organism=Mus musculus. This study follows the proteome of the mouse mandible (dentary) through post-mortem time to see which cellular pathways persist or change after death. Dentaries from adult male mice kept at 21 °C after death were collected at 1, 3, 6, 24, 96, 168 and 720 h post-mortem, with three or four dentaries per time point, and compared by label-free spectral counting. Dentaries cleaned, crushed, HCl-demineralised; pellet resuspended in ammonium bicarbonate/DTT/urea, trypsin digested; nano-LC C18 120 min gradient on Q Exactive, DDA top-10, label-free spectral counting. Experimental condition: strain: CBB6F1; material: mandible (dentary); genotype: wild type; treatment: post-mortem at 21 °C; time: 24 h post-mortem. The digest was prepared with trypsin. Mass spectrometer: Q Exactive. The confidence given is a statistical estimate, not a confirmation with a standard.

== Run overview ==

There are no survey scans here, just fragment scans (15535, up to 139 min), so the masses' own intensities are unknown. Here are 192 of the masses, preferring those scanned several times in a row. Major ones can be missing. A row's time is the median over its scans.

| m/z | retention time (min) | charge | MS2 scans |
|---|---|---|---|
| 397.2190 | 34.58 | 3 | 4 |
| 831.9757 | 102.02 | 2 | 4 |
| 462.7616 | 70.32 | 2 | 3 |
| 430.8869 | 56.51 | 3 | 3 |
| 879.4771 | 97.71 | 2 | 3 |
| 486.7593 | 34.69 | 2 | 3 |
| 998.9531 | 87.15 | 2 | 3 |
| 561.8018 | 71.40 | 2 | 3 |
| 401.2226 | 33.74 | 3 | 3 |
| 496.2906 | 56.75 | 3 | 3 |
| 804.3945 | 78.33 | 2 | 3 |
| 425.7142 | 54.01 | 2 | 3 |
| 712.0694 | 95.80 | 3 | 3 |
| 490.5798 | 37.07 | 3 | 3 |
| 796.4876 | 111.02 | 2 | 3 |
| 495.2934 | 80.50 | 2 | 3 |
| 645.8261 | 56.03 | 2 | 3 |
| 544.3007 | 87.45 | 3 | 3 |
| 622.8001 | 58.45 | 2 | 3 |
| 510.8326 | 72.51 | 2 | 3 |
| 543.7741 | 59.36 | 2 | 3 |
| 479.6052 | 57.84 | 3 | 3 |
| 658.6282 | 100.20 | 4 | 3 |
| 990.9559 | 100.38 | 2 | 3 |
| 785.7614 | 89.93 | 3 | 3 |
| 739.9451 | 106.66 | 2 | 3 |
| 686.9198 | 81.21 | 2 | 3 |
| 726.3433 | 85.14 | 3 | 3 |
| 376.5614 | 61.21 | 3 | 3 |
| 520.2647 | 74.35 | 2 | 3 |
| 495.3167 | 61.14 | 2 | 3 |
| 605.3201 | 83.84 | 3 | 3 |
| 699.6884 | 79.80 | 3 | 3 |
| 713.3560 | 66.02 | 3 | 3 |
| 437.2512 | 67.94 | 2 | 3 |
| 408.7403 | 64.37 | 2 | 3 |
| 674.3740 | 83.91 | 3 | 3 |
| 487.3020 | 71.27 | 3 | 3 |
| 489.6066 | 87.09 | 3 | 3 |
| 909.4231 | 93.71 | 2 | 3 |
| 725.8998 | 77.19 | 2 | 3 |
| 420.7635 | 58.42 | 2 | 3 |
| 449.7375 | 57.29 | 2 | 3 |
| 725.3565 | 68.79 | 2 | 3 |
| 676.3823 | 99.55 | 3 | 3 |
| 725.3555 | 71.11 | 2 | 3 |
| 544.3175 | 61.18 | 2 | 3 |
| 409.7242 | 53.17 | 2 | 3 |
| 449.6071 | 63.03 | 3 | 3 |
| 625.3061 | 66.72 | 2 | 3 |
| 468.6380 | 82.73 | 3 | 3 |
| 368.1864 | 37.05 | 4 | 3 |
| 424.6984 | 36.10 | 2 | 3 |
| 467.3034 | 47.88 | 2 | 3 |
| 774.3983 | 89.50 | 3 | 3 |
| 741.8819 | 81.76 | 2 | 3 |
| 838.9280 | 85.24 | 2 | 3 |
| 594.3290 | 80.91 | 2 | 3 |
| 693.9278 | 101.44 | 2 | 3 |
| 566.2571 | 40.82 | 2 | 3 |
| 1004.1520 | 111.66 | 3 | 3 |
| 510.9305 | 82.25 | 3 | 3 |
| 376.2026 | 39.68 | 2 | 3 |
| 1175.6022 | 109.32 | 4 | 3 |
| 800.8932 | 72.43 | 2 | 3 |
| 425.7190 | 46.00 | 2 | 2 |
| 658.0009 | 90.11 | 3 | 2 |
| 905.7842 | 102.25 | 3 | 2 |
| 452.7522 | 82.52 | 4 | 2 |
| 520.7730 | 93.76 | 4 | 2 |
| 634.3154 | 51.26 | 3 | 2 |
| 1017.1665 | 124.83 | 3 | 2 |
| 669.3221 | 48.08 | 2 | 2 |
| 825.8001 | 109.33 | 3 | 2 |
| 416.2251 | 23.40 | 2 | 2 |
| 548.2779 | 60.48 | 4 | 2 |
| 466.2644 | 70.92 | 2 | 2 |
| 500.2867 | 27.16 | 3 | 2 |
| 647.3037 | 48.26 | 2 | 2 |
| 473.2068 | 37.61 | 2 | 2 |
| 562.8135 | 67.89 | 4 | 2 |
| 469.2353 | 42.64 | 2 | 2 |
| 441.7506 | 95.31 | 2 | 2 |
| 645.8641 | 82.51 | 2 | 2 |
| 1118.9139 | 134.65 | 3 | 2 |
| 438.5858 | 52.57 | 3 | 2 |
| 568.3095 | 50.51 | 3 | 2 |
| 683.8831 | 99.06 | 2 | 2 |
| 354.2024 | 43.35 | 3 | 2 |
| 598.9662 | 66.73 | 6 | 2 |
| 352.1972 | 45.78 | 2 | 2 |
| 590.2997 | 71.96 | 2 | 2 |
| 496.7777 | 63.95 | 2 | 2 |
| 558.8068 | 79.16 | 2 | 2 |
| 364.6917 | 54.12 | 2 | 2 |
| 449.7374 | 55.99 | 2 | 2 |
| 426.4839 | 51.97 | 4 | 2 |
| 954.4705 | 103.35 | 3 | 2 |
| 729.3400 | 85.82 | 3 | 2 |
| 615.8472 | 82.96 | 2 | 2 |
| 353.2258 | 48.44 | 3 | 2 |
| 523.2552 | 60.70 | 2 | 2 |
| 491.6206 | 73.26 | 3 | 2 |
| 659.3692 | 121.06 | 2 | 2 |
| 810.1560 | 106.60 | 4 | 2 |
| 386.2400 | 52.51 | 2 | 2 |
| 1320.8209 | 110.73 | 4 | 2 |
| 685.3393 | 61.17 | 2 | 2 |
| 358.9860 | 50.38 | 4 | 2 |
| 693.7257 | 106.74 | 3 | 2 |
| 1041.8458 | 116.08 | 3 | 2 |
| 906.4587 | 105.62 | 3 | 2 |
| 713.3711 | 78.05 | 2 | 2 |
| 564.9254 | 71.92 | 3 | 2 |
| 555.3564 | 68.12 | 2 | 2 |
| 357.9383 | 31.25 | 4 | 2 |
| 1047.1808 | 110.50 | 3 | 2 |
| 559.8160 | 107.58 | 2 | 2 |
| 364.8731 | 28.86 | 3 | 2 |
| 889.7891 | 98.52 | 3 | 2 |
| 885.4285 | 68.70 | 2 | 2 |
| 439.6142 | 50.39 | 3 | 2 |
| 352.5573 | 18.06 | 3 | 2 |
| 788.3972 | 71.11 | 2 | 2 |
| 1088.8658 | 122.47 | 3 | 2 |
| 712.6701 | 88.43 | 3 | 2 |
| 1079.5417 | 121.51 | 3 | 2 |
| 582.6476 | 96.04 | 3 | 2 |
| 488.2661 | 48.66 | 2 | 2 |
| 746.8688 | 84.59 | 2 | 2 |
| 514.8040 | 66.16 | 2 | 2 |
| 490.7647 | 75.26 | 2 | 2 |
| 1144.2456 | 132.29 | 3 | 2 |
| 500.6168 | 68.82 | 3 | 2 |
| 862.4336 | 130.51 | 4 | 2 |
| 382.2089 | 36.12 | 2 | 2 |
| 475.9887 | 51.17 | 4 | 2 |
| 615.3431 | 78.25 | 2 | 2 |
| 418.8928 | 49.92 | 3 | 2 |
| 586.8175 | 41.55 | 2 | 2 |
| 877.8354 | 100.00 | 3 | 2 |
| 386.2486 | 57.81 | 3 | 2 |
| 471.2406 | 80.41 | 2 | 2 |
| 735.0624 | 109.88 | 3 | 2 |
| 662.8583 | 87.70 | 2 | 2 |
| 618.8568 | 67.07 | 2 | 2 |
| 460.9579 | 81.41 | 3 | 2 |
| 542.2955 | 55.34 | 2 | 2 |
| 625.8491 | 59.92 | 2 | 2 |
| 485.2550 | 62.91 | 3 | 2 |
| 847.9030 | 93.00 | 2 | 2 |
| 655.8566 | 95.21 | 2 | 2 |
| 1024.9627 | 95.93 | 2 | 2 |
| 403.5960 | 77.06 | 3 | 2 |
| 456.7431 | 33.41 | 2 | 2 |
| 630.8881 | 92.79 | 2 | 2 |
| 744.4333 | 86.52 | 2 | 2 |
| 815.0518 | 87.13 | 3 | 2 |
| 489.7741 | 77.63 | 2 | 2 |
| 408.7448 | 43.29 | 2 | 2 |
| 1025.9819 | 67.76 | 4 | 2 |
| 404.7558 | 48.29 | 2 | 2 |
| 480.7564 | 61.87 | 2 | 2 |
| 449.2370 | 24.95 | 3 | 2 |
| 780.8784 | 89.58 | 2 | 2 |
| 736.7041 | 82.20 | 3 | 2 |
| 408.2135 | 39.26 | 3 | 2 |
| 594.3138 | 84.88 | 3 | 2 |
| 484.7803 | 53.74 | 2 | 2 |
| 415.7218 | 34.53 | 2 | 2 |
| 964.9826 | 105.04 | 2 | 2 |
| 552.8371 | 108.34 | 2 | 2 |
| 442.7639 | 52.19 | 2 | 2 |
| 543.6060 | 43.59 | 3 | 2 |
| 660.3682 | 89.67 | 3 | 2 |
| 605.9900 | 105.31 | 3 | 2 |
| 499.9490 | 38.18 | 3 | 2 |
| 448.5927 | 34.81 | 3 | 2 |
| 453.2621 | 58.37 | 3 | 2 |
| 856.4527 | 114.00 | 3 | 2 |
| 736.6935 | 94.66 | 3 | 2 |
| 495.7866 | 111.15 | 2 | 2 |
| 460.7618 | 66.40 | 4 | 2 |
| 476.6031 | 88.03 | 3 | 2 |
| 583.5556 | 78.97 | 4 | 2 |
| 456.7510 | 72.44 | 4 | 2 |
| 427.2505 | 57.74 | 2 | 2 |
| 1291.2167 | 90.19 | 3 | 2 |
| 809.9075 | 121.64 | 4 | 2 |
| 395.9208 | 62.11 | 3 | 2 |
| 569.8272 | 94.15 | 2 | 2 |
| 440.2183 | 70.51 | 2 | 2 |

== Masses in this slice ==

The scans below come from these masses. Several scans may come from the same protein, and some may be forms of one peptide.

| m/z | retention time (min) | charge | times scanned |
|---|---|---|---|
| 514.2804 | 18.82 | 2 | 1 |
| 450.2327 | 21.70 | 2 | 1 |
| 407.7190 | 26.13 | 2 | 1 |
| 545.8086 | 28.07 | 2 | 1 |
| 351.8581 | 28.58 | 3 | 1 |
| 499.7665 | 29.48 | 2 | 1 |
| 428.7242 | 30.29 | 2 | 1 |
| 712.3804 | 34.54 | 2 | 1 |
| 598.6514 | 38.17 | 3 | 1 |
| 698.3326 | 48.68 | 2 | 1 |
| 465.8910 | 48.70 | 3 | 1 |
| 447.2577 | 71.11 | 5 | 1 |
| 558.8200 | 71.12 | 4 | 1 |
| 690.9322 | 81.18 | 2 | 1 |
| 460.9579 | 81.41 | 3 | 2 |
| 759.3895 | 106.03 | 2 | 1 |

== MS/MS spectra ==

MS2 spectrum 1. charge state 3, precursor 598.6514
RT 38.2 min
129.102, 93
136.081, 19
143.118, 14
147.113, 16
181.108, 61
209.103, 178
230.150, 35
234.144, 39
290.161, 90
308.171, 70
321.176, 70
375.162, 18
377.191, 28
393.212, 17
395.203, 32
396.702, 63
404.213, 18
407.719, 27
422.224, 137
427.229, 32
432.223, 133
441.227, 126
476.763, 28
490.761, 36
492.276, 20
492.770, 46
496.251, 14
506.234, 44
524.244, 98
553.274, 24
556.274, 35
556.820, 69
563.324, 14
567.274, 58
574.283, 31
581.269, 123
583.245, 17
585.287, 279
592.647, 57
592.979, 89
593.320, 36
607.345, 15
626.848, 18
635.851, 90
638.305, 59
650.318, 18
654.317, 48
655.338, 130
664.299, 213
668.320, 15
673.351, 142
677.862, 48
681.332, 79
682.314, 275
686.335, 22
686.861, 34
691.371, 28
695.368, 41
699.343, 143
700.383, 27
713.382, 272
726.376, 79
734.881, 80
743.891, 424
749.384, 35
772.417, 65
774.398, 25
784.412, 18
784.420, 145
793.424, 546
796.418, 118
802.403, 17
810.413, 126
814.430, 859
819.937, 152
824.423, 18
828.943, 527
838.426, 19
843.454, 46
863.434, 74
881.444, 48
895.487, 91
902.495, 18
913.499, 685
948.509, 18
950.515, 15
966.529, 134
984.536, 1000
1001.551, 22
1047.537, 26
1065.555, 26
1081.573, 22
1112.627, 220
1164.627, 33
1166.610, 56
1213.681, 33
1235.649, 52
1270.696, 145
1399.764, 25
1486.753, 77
Suggested sequence: HAVSEGTKAVTKYTSSK
Probability: 0.99
From: Histone H2B type 1-C/E/G (H2bc4, Q6ZWY9) (or a close relative)
Explained peaks:
- 147.11: y(1) +K
- 234.14: y(2) +S
- 321.18: y(3) +S
- 422.22: y(4) +T
- 585.29: y(5) +Y
- 713.38: y(6) +K
- 814.43: y(7) +T
- 407.72: y(7) 2+
- 913.50: y(8) +V
- 984.54: y(9) +A
- 492.77: y(9) 2+
- 1112.63: y(10) +K
- 556.82: y(10) 2+
- 1213.68: y(11) +T
- 607.35: y(11) 2+
- 1270.70: y(12) +G
- 635.85: y(12) 2+
- 743.89: y(14) 2+ +SE
- 793.42: y(15) 2+ +V
- 828.94: y(16) 2+ +A
- 209.10: b(2) +HA
- 308.17: b(3) +V
- 395.20: b(4) +S
- 524.24: b(5) +E
- 581.27: b(6) +G
- 682.31: b(7) +T
- 810.41: b(8) +K
- 881.44: b(9) +A
- 441.23: b(9) 2+
- 490.76: b(10) 2+ +V
- 1081.57: b(11) +T
- 686.86: b(13) 2+ +KY
- 824.42: b(16) 2+ +TSS
- 129.10: y(1)-H2O
- 404.21: y(4)-H2O
- 567.27: y(5)-H2O
- 695.37: y(6)-H2O
- 796.42: y(7)-H2O
- 895.49: y(8)-H2O
- 966.53: y(9)-H2O
- 626.85: y(12)-H2O 2+
- 691.37: y(13)-H2O 2+
- 734.88: y(14)-H2O 2+
- 784.42: y(15)-H2O 2+
- 819.94: y(16)-H2O 2+
- 290.16: b(3)-H2O
- 377.19: b(4)-H2O
- 506.23: b(5)-H2O
- 664.30: b(7)-H2O
- 396.70: b(8)-H2O 2+
- 863.43: b(9)-H2O
- 432.22: b(9)-H2O 2+
- 677.86: b(13)-H2O 2+
- 181.11: a(2)
- 496.25: a(5)
- 553.27: a(6)
- 654.32: a(7)
- 592.65: prec-H2O 3+
- 592.98: prec-NH3 3+
- 230.15: int TK
- 393.21: int TKY

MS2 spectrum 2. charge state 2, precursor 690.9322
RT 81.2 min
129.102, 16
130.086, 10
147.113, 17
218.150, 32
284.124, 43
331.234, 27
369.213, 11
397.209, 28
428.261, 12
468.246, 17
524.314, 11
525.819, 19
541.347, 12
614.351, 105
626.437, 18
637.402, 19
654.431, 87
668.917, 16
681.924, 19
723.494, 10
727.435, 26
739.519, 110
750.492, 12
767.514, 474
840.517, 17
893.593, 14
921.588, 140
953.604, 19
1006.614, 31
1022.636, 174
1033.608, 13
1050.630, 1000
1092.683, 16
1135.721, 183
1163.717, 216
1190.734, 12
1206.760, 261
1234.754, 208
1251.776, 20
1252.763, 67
Suggested sequence: TAVRLLLPGELAK
Probability: 0.99
From: Histone H2B type 1-C/E/G (H2bc4, Q6ZWY9) (or a close relative)
Explained peaks:
- 147.11: y(1) +K
- 218.15: y(2) +A
- 331.23: y(3) +L
- 614.35: y(6) +PGE
- 727.44: y(7) +L
- 840.52: y(8) +L
- 953.60: y(9) +L
- 428.26: b(4)
- 541.35: b(5) +L
- 654.43: b(6) +L
- 767.51: b(7) +L
- 921.59: b(9) +PG
- 1050.63: b(10) +E
- 525.82: b(10) 2+
- 1163.72: b(11) +L
- 1234.75: b(12) +A
- 129.10: y(1)-H2O
- 130.09: y(1)-NH3
- 1092.68: y(10)-NH3
- 524.31: b(5)-NH3
- 637.40: b(6)-NH3
- 750.49: b(7)-NH3
- 1033.61: b(10)-NH3
- 626.44: a(6)
- 739.52: a(7)
- 893.59: a(9)
- 1022.64: a(10)
- 1135.72: a(11)
- 1206.76: a(12)
- 681.92: prec-H2O 2+
- 284.12: int PGE
- 397.21: int LPGE
- 468.25: int PGELA

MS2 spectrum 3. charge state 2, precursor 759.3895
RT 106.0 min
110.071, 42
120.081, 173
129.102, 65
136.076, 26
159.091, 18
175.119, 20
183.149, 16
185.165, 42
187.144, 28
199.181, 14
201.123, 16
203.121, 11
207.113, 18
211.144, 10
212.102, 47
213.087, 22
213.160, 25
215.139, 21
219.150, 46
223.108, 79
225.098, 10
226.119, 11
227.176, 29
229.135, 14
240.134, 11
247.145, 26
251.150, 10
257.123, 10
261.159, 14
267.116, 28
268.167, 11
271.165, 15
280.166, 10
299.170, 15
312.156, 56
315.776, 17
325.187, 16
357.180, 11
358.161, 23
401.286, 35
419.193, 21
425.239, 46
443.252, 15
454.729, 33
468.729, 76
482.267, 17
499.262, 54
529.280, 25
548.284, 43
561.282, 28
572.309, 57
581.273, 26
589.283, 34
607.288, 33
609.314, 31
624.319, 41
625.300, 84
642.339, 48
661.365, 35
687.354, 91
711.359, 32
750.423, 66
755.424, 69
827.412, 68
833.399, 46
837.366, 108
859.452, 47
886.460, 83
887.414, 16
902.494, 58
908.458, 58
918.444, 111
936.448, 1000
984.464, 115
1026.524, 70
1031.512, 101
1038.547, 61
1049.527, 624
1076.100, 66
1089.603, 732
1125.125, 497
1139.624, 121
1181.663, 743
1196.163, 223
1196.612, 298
Suggested sequence: MYKTTPDVIFVFG
Probability: 0.99
From: Small ribosomal subunit protein eS24 (Rps24, P62849)
Explained peaks:
- 223.11: y(2) +FG
- 625.30: b(5)
- 419.19: b(7) 2+ +PD
- 936.45: b(8) +V
- 468.73: b(8) 2+
- 1049.53: b(9) +I
- 1196.61: b(10) +F
- 607.29: b(5)-H2O
- 918.44: b(8)-H2O
- 1031.51: b(9)-H2O
- 267.12: a(2)
- 908.46: a(8)
- 312.16: int PDV
- 425.24: int PDVI
- 572.31: int PDVIF
- 120.08: immonium F
- 136.08: immonium Y

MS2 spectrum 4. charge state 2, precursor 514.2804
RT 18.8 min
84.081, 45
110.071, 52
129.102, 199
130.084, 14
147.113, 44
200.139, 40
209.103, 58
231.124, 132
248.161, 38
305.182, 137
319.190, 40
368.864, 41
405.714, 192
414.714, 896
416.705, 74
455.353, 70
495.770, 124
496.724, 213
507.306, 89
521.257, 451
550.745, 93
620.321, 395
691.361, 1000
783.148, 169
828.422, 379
Suggested sequence: AKHAVSEGTK
Probability: 0.99
From: Histone H2B type 1-C/E/G (H2bc4, Q6ZWY9) (or a close relative)
Explained peaks:
- 147.11: y(1) +K
- 248.16: y(2) +T
- 305.18: y(3) +G
- 521.26: y(5) +SE
- 620.32: y(6) +V
- 691.36: y(7) +A
- 828.42: y(8) +H
- 414.71: y(8) 2+
- 200.14: b(2) +AK
- 507.31: b(5) +HAV
- 129.10: y(1)-H2O
- 130.08: y(1)-NH3
- 405.71: y(8)-H2O 2+
- 319.19: b(3)-H2O
- 209.10: int HA
- 84.08: immonium K-NH3
- 110.07: immonium H

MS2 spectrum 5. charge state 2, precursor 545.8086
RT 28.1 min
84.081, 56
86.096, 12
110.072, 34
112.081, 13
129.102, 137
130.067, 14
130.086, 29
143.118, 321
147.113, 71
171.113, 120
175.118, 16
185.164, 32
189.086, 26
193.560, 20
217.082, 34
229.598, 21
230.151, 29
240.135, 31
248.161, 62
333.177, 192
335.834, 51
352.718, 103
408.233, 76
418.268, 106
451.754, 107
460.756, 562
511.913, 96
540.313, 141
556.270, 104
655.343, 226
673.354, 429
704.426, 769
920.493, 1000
Suggested sequence: AVSEGTKAVTK
Probability: 0.99
From: Histone H2B type 1-C/E/G (H2bc4, Q6ZWY9) (or a close relative)
Explained peaks:
- 147.11: y(1) +K
- 248.16: y(2) +T
- 418.27: y(4) +AV
- 704.43: y(7) +GTK
- 352.72: y(7) 2+
- 920.49: y(9) +SE
- 460.76: y(9) 2+
- 171.11: b(2) +AV
- 673.35: b(7)
- 129.10: y(1)-H2O
- 130.09: y(1)-NH3
- 408.23: y(8)-H2O 2+
- 451.75: y(9)-H2O 2+
- 240.14: b(3)-H2O
- 655.34: b(7)-H2O
- 143.12: a(2)
- 230.15: a(3)
- 189.09: int SE-CO
- 217.08: int SE
- 84.08: immonium K-NH3

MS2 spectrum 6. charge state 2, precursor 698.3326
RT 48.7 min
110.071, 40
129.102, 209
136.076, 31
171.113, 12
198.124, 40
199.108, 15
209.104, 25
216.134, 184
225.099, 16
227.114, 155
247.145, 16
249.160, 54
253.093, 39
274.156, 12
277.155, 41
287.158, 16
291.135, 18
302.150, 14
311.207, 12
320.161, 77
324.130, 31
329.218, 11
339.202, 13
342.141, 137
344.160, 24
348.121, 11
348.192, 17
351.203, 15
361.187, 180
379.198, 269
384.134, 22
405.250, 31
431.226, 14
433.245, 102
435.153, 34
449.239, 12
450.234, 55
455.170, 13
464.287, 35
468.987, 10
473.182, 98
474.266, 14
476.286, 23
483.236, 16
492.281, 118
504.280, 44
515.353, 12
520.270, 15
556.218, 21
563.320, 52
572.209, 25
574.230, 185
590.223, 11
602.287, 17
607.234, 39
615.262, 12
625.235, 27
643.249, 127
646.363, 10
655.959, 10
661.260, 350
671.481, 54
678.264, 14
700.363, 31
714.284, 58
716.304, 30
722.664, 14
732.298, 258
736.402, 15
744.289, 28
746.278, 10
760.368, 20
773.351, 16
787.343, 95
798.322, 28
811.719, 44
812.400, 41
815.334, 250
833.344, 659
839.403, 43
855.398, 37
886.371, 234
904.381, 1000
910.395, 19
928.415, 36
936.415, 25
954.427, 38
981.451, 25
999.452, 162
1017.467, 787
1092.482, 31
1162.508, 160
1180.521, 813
Suggested sequence: SKYLATASTMDHA
Probability: 0.99
From: Isoform 4 of Myelin basic protein (Mbp, P04370-4) (or a close relative)
Explained peaks:
- 227.11: y(2) +HA
- 342.14: y(3) +D
- 473.18: y(4) +M
- 574.23: y(5) +T
- 661.26: y(6) +S
- 732.30: y(7) +A
- 833.34: y(8) +T
- 904.38: y(9) +A
- 1017.47: y(10) +L
- 1180.52: y(11) +Y
- 216.13: b(2) +SK
- 379.20: b(3) +Y
- 492.28: b(4) +L
- 563.32: b(5) +A
- 209.10: y(2)-H2O
- 324.13: y(3)-H2O
- 455.17: y(4)-H2O
- 556.22: y(5)-H2O
- 643.25: y(6)-H2O
- 714.28: y(7)-H2O
- 815.33: y(8)-H2O
- 886.37: y(9)-H2O
- 999.45: y(10)-H2O
- 198.12: b(2)-H2O
- 199.11: b(2)-NH3
- 361.19: b(3)-H2O
- 474.27: b(4)-H2O
- 351.20: a(3)
- 464.29: a(4)
- 225.10: int DH-CO
- 249.16: int YL-CO
- 253.09: int DH
- 277.16: int YL
- 348.12: int TMD
- 348.19: int YLA
- 384.13: int MDH
- 405.25: int KYL
- 435.15: int STMD
- 449.24: int YLAT
- 476.29: int KYLA
- 110.07: immonium H
- 136.08: immonium Y

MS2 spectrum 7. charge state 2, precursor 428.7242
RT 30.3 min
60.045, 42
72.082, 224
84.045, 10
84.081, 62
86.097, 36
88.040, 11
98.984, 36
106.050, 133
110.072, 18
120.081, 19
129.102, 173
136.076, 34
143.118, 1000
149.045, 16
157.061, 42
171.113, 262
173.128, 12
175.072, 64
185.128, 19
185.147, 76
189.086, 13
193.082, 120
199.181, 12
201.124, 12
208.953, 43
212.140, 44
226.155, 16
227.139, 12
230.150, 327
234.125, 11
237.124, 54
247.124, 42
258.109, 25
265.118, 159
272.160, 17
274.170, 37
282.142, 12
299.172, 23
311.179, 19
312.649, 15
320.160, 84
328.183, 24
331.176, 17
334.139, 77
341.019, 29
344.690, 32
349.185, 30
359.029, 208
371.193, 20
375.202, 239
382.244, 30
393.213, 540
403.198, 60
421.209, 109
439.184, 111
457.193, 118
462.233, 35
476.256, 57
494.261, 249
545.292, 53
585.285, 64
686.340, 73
Suggested sequence: AVTKYTSS
Probability: 0.99
From: Histone H2B type 1-C/E/G (H2bc4, Q6ZWY9) (or a close relative)
Explained peaks:
- 106.05: y(1) +S
- 193.08: y(2) +S
- 457.19: y(4) +YT
- 585.29: y(5) +K
- 686.34: y(6) +T
- 171.11: b(2) +AV
- 272.16: b(3) +T
- 88.04: y(1)-H2O
- 175.07: y(2)-H2O
- 439.18: y(4)-H2O
- 382.24: b(4)-H2O
- 143.12: a(2)
- 173.13: int VT-CO
- 189.09: int TS
- 201.12: int VT
- 212.14: int TK-H2O
- 230.15: int TK
- 237.12: int YT-CO
- 265.12: int YT
- 375.20: int TKY-H2O
- 393.21: int TKY
- 494.26: int TKYT
- 60.05: immonium S
- 72.08: immonium V
- 84.08: immonium K-NH3
- 136.08: immonium Y

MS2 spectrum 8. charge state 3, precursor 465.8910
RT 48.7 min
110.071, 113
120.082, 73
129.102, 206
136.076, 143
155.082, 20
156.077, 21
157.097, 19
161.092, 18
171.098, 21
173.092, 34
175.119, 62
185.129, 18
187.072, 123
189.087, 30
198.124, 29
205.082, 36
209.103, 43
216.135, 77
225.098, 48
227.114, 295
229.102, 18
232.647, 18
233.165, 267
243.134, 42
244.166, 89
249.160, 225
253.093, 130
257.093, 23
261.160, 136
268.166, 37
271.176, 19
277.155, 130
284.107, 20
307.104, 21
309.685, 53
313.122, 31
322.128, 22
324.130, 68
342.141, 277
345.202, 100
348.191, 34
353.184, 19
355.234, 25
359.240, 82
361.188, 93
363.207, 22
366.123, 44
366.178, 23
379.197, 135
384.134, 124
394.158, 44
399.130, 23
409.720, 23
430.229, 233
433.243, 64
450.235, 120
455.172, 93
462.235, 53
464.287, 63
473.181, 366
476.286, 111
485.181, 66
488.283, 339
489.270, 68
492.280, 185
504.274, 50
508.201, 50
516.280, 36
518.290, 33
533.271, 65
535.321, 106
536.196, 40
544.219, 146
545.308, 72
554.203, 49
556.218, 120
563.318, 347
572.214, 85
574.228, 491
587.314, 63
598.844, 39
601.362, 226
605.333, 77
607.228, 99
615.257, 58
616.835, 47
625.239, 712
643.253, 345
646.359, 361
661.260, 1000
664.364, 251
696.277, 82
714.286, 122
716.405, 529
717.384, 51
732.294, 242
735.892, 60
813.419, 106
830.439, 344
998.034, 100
The same neutral mass as scan 6, in a different charge state and at about the same time. Recurring here: scan 6's b(4), b(5), y(2), y(3), y(4), y(5), y(6) and y(7).
Suggested sequence: SKYLATASTMDHA
Probability: 0.99
From: Isoform 4 of Myelin basic protein (Mbp, P04370-4) (or a close relative)
Explained peaks:
- 227.11: y(2) +HA
- 342.14: y(3) +D
- 473.18: y(4) +M
- 574.23: y(5) +T
- 661.26: y(6) +S
- 732.29: y(7) +A
- 216.14: b(2) +SK
- 379.20: b(3) +Y
- 492.28: b(4) +L
- 563.32: b(5) +A
- 664.36: b(6) +T
- 209.10: y(2)-H2O
- 324.13: y(3)-H2O
- 455.17: y(4)-H2O
- 556.22: y(5)-H2O
- 643.25: y(6)-H2O
- 322.13: y(6)-H2O 2+
- 714.29: y(7)-H2O
- 198.12: b(2)-H2O
- 361.19: b(3)-H2O
- 545.31: b(5)-H2O
- 646.36: b(6)-H2O
- 464.29: a(4)
- 535.32: a(5)
- 155.08: int AT-H2O
- 161.09: int ST-CO
- 173.09: int AT
- 185.13: int LA
- 189.09: int ST
- 225.10: int DH-CO
- 249.16: int YL-CO
- 253.09: int DH
- 277.16: int YL
- 348.19: int YLA
- 384.13: int MDH
- 476.29: int KYLA
- 485.18: int TMDH
- 110.07: immonium H
- 136.08: immonium Y

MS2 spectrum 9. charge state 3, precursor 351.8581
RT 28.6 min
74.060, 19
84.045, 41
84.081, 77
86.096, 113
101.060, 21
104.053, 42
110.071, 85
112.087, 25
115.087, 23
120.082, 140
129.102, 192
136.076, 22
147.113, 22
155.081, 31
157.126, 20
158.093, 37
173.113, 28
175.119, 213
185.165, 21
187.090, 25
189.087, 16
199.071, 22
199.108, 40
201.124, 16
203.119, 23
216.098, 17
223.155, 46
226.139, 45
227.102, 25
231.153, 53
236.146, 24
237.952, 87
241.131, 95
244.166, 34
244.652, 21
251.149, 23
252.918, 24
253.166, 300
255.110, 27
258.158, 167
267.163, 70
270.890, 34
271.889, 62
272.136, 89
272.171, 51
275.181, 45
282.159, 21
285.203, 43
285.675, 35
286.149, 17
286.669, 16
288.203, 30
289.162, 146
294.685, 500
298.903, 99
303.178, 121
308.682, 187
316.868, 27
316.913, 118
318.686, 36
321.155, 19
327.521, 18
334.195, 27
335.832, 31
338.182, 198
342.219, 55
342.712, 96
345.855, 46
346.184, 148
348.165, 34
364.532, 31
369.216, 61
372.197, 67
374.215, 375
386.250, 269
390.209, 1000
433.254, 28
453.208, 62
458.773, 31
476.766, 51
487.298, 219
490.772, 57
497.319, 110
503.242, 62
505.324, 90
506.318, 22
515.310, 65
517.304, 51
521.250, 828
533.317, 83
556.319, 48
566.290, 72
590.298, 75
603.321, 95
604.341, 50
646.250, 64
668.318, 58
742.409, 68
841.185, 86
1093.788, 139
Suggested sequence: TRKFMTNR
Probability: 0.99
From: Small ribosomal subunit protein eS24 (Rps24, P62849)
Explained peaks:
- 175.12: y(1) +R
- 289.16: y(2) +N
- 390.21: y(3) +T
- 521.25: y(4) +M
- 668.32: y(5) +F
- 476.77: y(7) 2+ +RK
- 258.16: b(2) +TR
- 386.25: b(3) +K
- 533.32: b(4) +F
- 267.16: b(4) 2+
- 158.09: y(1)-NH3
- 272.14: y(2)-NH3
- 372.20: y(3)-H2O
- 503.24: y(4)-H2O
- 241.13: b(2)-NH3
- 515.31: b(4)-H2O
- 74.06: a(1)
- 505.32: a(4)
- 345.86: prec-H2O 3+
- 346.18: prec-NH3 3+
- 216.10: int TN
- 285.20: int RK
- 84.08: immonium K-NH3
- 104.05: immonium M
- 112.09: immonium R-NH3
- 120.08: immonium F

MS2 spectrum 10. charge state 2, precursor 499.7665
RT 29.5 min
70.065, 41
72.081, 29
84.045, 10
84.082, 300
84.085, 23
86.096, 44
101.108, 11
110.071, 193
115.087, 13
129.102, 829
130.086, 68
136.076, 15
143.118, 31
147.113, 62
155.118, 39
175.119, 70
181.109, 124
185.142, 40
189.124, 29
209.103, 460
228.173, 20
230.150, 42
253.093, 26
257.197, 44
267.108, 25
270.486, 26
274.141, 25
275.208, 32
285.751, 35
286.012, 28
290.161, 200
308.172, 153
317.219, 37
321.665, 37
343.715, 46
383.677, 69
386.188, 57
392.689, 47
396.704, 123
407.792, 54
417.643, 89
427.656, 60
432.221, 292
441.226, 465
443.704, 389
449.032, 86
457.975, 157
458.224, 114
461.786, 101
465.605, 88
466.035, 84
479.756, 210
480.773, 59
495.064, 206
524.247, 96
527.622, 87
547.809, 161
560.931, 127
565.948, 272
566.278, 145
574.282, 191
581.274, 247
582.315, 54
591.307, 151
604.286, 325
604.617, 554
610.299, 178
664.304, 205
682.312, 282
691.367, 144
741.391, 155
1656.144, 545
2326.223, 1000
Compared with scan 1, the neutral mass is about 795.41 Da lighter. The peaks in common include that scan's b(2), b(3), b(5), b(6), b(7) and b(9) 2+. Shifted by that mass: that scan's y(9) to 189.12 (y(2) here), y(10) to 317.22 (y(3) here).
Suggested sequence: HAVSEGTKAV
Probability: 0.99
From: Histone H2B type 1-C/E/G (H2bc4, Q6ZWY9) (or a close relative)
Explained peaks:
- 189.12: y(2) +AV
- 317.22: y(3) +K
- 691.37: y(7)
- 209.10: b(2) +HA
- 308.17: b(3) +V
- 524.25: b(5) +SE
- 581.27: b(6) +G
- 682.31: b(7) +T
- 441.23: b(9) 2+ +KA
- 290.16: b(3)-H2O
- 664.30: b(7)-H2O
- 396.70: b(8)-H2O 2+
- 432.22: b(9)-H2O 2+
- 181.11: a(2)
- 72.08: immonium V
- 84.05: immonium E-H2O
- 84.08: immonium K-NH3
- 101.11: immonium K
- 110.07: immonium H

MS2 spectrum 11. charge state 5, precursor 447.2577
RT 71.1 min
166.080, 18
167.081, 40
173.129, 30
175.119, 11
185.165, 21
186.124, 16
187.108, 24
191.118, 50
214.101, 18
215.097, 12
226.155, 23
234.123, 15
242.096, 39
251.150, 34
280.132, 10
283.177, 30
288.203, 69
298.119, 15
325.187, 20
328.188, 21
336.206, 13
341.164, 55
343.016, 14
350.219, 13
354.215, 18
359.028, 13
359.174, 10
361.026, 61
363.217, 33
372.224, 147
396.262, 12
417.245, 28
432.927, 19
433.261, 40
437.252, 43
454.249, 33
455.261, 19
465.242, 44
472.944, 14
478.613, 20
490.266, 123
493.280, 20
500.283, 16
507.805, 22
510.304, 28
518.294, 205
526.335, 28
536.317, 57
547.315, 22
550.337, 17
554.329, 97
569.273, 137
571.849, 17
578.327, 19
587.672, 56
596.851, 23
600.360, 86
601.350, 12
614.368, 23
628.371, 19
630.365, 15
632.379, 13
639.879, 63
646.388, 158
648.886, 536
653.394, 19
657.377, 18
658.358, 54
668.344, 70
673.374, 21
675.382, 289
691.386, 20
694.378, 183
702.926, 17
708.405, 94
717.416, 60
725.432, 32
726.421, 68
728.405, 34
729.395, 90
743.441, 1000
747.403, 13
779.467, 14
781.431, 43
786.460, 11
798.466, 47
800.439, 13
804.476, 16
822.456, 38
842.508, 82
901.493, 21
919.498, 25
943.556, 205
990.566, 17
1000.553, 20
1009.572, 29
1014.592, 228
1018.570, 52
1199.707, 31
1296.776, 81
Suggested sequence: QMVIDVLHPGKATVPKTEIR
Probability: 0.99
From: Small ribosomal subunit protein eS24 (Rps24, P62849)
Explained peaks:
- 175.12: y(1) +R
- 288.20: y(2) +I
- 417.25: y(3) +E
- 518.29: y(4) +T
- 646.39: y(5) +K
- 743.44: y(6) +P
- 372.22: y(6) 2+
- 842.51: y(7) +V
- 943.56: y(8) +T
- 1014.59: y(9) +A
- 507.81: y(9) 2+
- 571.85: y(10) 2+ +K
- 1199.71: y(11) +G
- 600.36: y(11) 2+
- 648.89: y(12) 2+ +P
- 432.93: y(12) 3+
- 717.42: y(13) 2+ +H
- 478.61: y(13) 3+
- 587.67: y(16) 3+ +DVL
- 359.17: b(3) +QMV
- 500.28: y(4)-H2O
- 725.43: y(6)-H2O
- 726.42: y(6)-NH3
- 363.22: y(6)-H2O 2+
- 639.88: y(12)-H2O 2+
- 708.41: y(13)-H2O 2+
- 242.10: b(2)-H2O
- 341.16: b(3)-H2O
- 454.25: b(4)-H2O
- 569.27: b(5)-H2O
- 668.34: b(6)-H2O
- 781.43: b(7)-H2O
- 186.12: int GK
- 226.16: int PK
- 251.15: int LH
- 283.18: int PGK
- 328.19: int VID
- 350.22: int VLH
- 354.22: int PGKA
- 455.26: int PGKAT
- 465.24: int DVLH
- 554.33: int PGKATV

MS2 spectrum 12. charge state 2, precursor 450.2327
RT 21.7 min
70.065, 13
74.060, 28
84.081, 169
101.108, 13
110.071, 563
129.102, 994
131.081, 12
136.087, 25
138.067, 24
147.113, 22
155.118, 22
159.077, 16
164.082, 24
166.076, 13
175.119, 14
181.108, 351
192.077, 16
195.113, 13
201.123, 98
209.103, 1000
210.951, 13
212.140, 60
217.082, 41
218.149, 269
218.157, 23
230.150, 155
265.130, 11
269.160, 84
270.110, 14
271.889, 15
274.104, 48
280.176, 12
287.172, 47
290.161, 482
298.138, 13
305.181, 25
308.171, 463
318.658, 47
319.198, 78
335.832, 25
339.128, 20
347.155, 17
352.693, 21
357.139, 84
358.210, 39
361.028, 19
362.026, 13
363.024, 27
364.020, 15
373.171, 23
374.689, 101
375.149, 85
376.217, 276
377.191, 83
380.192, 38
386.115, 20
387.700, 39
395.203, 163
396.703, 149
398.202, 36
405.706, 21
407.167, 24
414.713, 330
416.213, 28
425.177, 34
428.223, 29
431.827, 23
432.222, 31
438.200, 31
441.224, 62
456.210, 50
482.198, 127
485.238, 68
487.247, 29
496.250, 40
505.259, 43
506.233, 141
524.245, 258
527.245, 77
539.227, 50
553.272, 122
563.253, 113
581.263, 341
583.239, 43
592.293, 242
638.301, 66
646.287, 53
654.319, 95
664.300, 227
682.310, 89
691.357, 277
Relative to scan 10, the neutral mass is about 99.07 Da lighter. Recurring here: scan 10's b(2), b(3), b(5), b(6) and b(7). Shifted by that mass: scan 10's y(3) to 218.15 (y(2) here), y(7) to 592.29 (y(6) here).
Suggested sequence: HAVSEGTKA
Probability: 0.99
From: Histone H2B type 1-C/E/G (H2bc4, Q6ZWY9) (or a close relative)
Explained peaks:
- 218.15: y(2) +KA
- 319.20: y(3) +T
- 376.22: y(4) +G
- 505.26: y(5) +E
- 592.29: y(6) +S
- 691.36: y(7) +V
- 209.10: b(2) +HA
- 308.17: b(3) +V
- 395.20: b(4) +S
- 524.25: b(5) +E
- 581.26: b(6) +G
- 682.31: b(7) +T
- 405.71: b(8) 2+ +K
- 201.12: y(2)-NH3
- 358.21: y(4)-H2O
- 487.25: y(5)-H2O
- 290.16: b(3)-H2O
- 377.19: b(4)-H2O
- 506.23: b(5)-H2O
- 563.25: b(6)-H2O
- 664.30: b(7)-H2O
- 396.70: b(8)-H2O 2+
- 181.11: a(2)
- 280.18: a(3)
- 496.25: a(5)
- 553.27: a(6)
- 654.32: a(7)
- 441.22: prec-H2O 2+
- 131.08: int GT-CO
- 159.08: int GT
- 212.14: int TK-H2O
- 217.08: int SE
- 230.15: int TK
- 269.16: int GTK-H2O
- 274.10: int SEG
- 287.17: int GTK
- 373.17: int VSEG
- 375.15: int SEGT
- 416.21: int EGTK
- 74.06: immonium T
- 84.08: immonium K-NH3
- 101.11: immonium K
- 110.07: immonium H

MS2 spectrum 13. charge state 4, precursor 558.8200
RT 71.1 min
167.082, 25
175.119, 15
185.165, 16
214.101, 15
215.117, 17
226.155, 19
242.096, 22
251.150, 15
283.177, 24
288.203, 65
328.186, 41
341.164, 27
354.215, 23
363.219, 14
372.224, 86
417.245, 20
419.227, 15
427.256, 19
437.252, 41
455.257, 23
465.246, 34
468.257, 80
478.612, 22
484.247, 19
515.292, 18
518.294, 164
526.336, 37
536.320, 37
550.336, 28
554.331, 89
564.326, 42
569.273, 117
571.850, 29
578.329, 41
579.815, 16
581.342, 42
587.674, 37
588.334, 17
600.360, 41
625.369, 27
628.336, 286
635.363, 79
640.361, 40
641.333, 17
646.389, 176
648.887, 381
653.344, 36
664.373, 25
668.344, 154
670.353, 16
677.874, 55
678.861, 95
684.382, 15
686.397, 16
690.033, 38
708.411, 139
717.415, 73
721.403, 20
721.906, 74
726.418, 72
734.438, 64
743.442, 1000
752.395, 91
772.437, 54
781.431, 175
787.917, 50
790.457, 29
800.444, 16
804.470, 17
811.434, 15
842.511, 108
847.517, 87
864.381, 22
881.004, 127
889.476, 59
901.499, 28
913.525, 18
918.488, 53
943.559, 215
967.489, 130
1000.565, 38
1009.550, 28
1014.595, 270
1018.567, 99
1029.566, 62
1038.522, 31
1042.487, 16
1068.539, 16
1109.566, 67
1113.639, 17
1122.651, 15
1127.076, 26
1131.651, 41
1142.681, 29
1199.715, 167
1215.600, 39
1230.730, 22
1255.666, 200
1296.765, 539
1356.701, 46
The same neutral mass as scan 11, at another charge and at about the same time. Recurring here: that scan's y(9), y(10) 2+, y(11), y(11) 2+, y(12) 2+, y(13) 2+, y(13) 3+ and y(16) 3+.
Suggested sequence: QMVIDVLHPGKATVPKTEIR
Probability: 0.99
From: Small ribosomal subunit protein eS24 (Rps24, P62849)
Explained peaks:
- 175.12: y(1) +R
- 288.20: y(2) +I
- 417.25: y(3) +E
- 518.29: y(4) +T
- 646.39: y(5) +K
- 743.44: y(6) +P
- 372.22: y(6) 2+
- 842.51: y(7) +V
- 943.56: y(8) +T
- 1014.60: y(9) +A
- 1142.68: y(10) +K
- 571.85: y(10) 2+
- 1199.72: y(11) +G
- 600.36: y(11) 2+
- 1296.77: y(12) +P
- 648.89: y(12) 2+
- 717.42: y(13) 2+ +H
- 478.61: y(13) 3+
- 881.00: y(16) 2+ +DVL
- 587.67: y(16) 3+
- 625.37: y(17) 3+ +I
- 1029.57: b(19) 2+
- 726.42: y(6)-NH3
- 363.22: y(6)-H2O 2+
- 708.41: y(13)-H2O 2+
- 242.10: b(2)-H2O
- 341.16: b(3)-H2O
- 569.27: b(5)-H2O
- 668.34: b(6)-H2O
- 781.43: b(7)-H2O
- 918.49: b(8)-H2O
- 226.16: int PK
- 251.15: int LH
- 283.18: int PGK
- 328.19: int VID
- 354.22: int PGKA
- 427.26: int VIDV
- 465.25: int DVLH
- 554.33: int PGKATV

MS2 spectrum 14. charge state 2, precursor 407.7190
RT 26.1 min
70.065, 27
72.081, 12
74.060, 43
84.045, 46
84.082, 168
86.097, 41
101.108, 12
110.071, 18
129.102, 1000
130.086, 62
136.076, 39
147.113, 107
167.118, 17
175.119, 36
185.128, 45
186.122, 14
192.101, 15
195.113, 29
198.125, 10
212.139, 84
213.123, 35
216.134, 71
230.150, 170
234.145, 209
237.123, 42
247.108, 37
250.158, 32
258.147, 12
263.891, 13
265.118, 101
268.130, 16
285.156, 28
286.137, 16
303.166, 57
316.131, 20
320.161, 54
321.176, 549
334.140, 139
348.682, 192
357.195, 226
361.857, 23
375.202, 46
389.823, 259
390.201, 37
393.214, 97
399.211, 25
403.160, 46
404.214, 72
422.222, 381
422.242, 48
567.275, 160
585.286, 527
Compared with scan 1, this peptide measures about 979.51 Da lighter. Recurring here: that scan's y(1), y(2), y(3), y(4) and y(5).
Suggested sequence: TKYTSSK
Probability: 0.99
From: Histone H2B type 1-C/E/G (H2bc4, Q6ZWY9) (or a close relative)
Explained peaks:
- 147.11: y(1) +K
- 234.15: y(2) +S
- 321.18: y(3) +S
- 422.22: y(4) +T
- 585.29: y(5) +Y
- 357.20: y(6) 2+ +K
- 230.15: b(2) +TK
- 393.21: b(3) +Y
- 129.10: y(1)-H2O
- 130.09: y(1)-NH3
- 216.13: y(2)-H2O
- 303.17: y(3)-H2O
- 404.21: y(4)-H2O
- 567.28: y(5)-H2O
- 348.68: y(6)-NH3 2+
- 212.14: b(2)-H2O
- 213.12: b(2)-NH3
- 375.20: b(3)-H2O
- 74.06: a(1)
- 237.12: int YT-CO
- 247.11: int YT-H2O
- 265.12: int YT
- 84.08: immonium K-NH3
- 101.11: immonium K
- 136.08: immonium Y

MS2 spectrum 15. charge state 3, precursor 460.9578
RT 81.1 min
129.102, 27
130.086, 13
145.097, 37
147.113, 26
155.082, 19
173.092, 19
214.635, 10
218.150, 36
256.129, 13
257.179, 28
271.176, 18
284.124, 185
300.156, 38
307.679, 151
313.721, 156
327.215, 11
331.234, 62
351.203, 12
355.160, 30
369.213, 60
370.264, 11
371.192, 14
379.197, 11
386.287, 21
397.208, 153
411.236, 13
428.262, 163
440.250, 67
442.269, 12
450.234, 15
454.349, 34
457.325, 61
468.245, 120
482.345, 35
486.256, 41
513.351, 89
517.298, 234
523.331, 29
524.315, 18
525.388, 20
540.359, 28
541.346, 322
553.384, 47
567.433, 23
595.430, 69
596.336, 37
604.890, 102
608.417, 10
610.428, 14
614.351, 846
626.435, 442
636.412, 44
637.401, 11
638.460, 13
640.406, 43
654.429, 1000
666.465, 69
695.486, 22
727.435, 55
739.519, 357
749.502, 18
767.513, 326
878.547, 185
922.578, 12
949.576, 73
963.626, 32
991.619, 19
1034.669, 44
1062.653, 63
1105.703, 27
Same neutral mass as scan 2, in a different charge state and at about the same time. Recurring here: scan 2's b(5), b(6), b(7), y(1), y(2), y(3), y(6) and y(7).
Suggested sequence: TAVRLLLPGELAK
Probability: 0.99
From: Histone H2B type 1-C/E/G (H2bc4, Q6ZWY9) (or a close relative)
Explained peaks:
- 147.11: y(1) +K
- 218.15: y(2) +A
- 331.23: y(3) +L
- 517.30: y(5) +GE
- 614.35: y(6) +P
- 307.68: y(6) 2+
- 727.44: y(7) +L
- 604.89: y(11) 2+
- 640.41: y(12) 2+ +A
- 173.09: b(2) +TA
- 428.26: b(4) +VR
- 214.64: b(4) 2+
- 541.35: b(5) +L
- 271.18: b(5) 2+
- 654.43: b(6) +L
- 767.51: b(7) +L
- 129.10: y(1)-H2O
- 130.09: y(1)-NH3
- 442.27: y(4)-H2O
- 596.34: y(6)-H2O
- 155.08: b(2)-H2O
- 411.24: b(4)-NH3
- 523.33: b(5)-H2O
- 524.32: b(5)-NH3
- 637.40: b(6)-NH3
- 749.50: b(7)-H2O
- 145.10: a(2)
- 513.35: a(5)
- 626.44: a(6)
- 739.52: a(7)
- 284.12: int PGE
- 300.16: int GEL
- 327.22: int AVR
- 371.19: int GELA
- 397.21: int LPGE
- 468.25: int PGELA
- 482.35: int VRLL

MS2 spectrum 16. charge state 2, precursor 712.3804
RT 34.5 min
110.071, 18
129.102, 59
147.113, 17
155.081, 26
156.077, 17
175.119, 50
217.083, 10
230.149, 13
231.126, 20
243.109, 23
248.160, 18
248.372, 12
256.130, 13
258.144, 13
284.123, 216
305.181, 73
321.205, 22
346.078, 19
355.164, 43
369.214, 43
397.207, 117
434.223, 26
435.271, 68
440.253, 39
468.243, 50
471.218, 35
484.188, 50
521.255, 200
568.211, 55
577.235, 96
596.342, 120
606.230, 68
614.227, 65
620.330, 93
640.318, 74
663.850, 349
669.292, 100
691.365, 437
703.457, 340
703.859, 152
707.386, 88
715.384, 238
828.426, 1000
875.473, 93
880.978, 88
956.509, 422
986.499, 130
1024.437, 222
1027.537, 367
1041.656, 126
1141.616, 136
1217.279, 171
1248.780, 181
Relative to scan 4, this peptide measures about 396.20 Da heavier. Recurring here: scan 4's y(1), y(2), y(3), y(5), y(6), y(7) and y(8). Shifted by that mass: scan 4's b(2) to 596.34 (b(6) here).
Suggested sequence: PGELAKHAVSEGTK
Probability: 0.99
From: Histone H2B type 1-C/E/G (H2bc4, Q6ZWY9) (or a close relative)
Explained peaks:
- 147.11: y(1) +K
- 248.16: y(2) +T
- 305.18: y(3) +G
- 434.22: y(4) +E
- 521.26: y(5) +S
- 620.33: y(6) +V
- 691.37: y(7) +A
- 828.43: y(8) +H
- 956.51: y(9) +K
- 1027.54: y(10) +A
- 663.85: y(13) 2+ +GEL
- 155.08: b(2) +PG
- 284.12: b(3) +E
- 397.21: b(4) +L
- 468.24: b(5) +A
- 596.34: b(6) +K
- 129.10: y(1)-H2O
- 230.15: y(2)-H2O
- 715.38: b(7)-H2O
- 256.13: a(3)
- 369.21: a(4)
- 703.86: prec-NH3 2+
- 217.08: int SE
- 258.14: int AVS
- 110.07: immonium H

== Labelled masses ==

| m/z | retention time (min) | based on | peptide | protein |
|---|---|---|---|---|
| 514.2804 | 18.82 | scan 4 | AKHAVSEGTK | H2bc4 (or a close relative) |
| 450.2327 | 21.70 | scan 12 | HAVSEGTKA | H2bc4 (or a close relative) |
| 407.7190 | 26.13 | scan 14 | TKYTSSK | H2bc4 (or a close relative) |
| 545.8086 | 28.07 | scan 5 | AVSEGTKAVTK | H2bc4 (or a close relative) |
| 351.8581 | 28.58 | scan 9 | TRKFMTNR | Rps24 |
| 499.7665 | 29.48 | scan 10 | HAVSEGTKAV | H2bc4 (or a close relative) |
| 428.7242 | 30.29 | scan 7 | AVTKYTSS | H2bc4 (or a close relative) |
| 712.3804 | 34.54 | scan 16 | PGELAKHAVSEGTK | H2bc4 (or a close relative) |
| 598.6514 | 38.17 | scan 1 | HAVSEGTKAVTKYTSSK | H2bc4 (or a close relative) |
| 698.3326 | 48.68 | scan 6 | SKYLATASTMDHA | Mbp (or a close relative) |
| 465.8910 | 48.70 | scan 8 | SKYLATASTMDHA | Mbp (or a close relative) |
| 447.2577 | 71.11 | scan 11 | QMVIDVLHPGKATVPKTEIR | Rps24 |
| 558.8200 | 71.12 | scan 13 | QMVIDVLHPGKATVPKTEIR | Rps24 |
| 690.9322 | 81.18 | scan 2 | TAVRLLLPGELAK | H2bc4 (or a close relative) |
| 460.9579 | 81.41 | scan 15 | TAVRLLLPGELAK | H2bc4 (or a close relative) |
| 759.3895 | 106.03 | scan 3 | MYKTTPDVIFVFG | Rps24 |

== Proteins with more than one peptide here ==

- Scans 1, 2, 4, 5, 7, 10, 12, 14, 15 and 16: 9 peptides of Histone H2B type 1-C/E/G (H2bc4, Q6ZWY9). These scans cover residues 97-126 of its 126 residues. Each could also come from a close relative.
- Scans 3, 9, 11 and 13: 3 peptides of Small ribosomal subunit protein eS24 (Rps24, P62849). These scans cover residues 9-16, 22-41 and 47-59 of its 133 residues.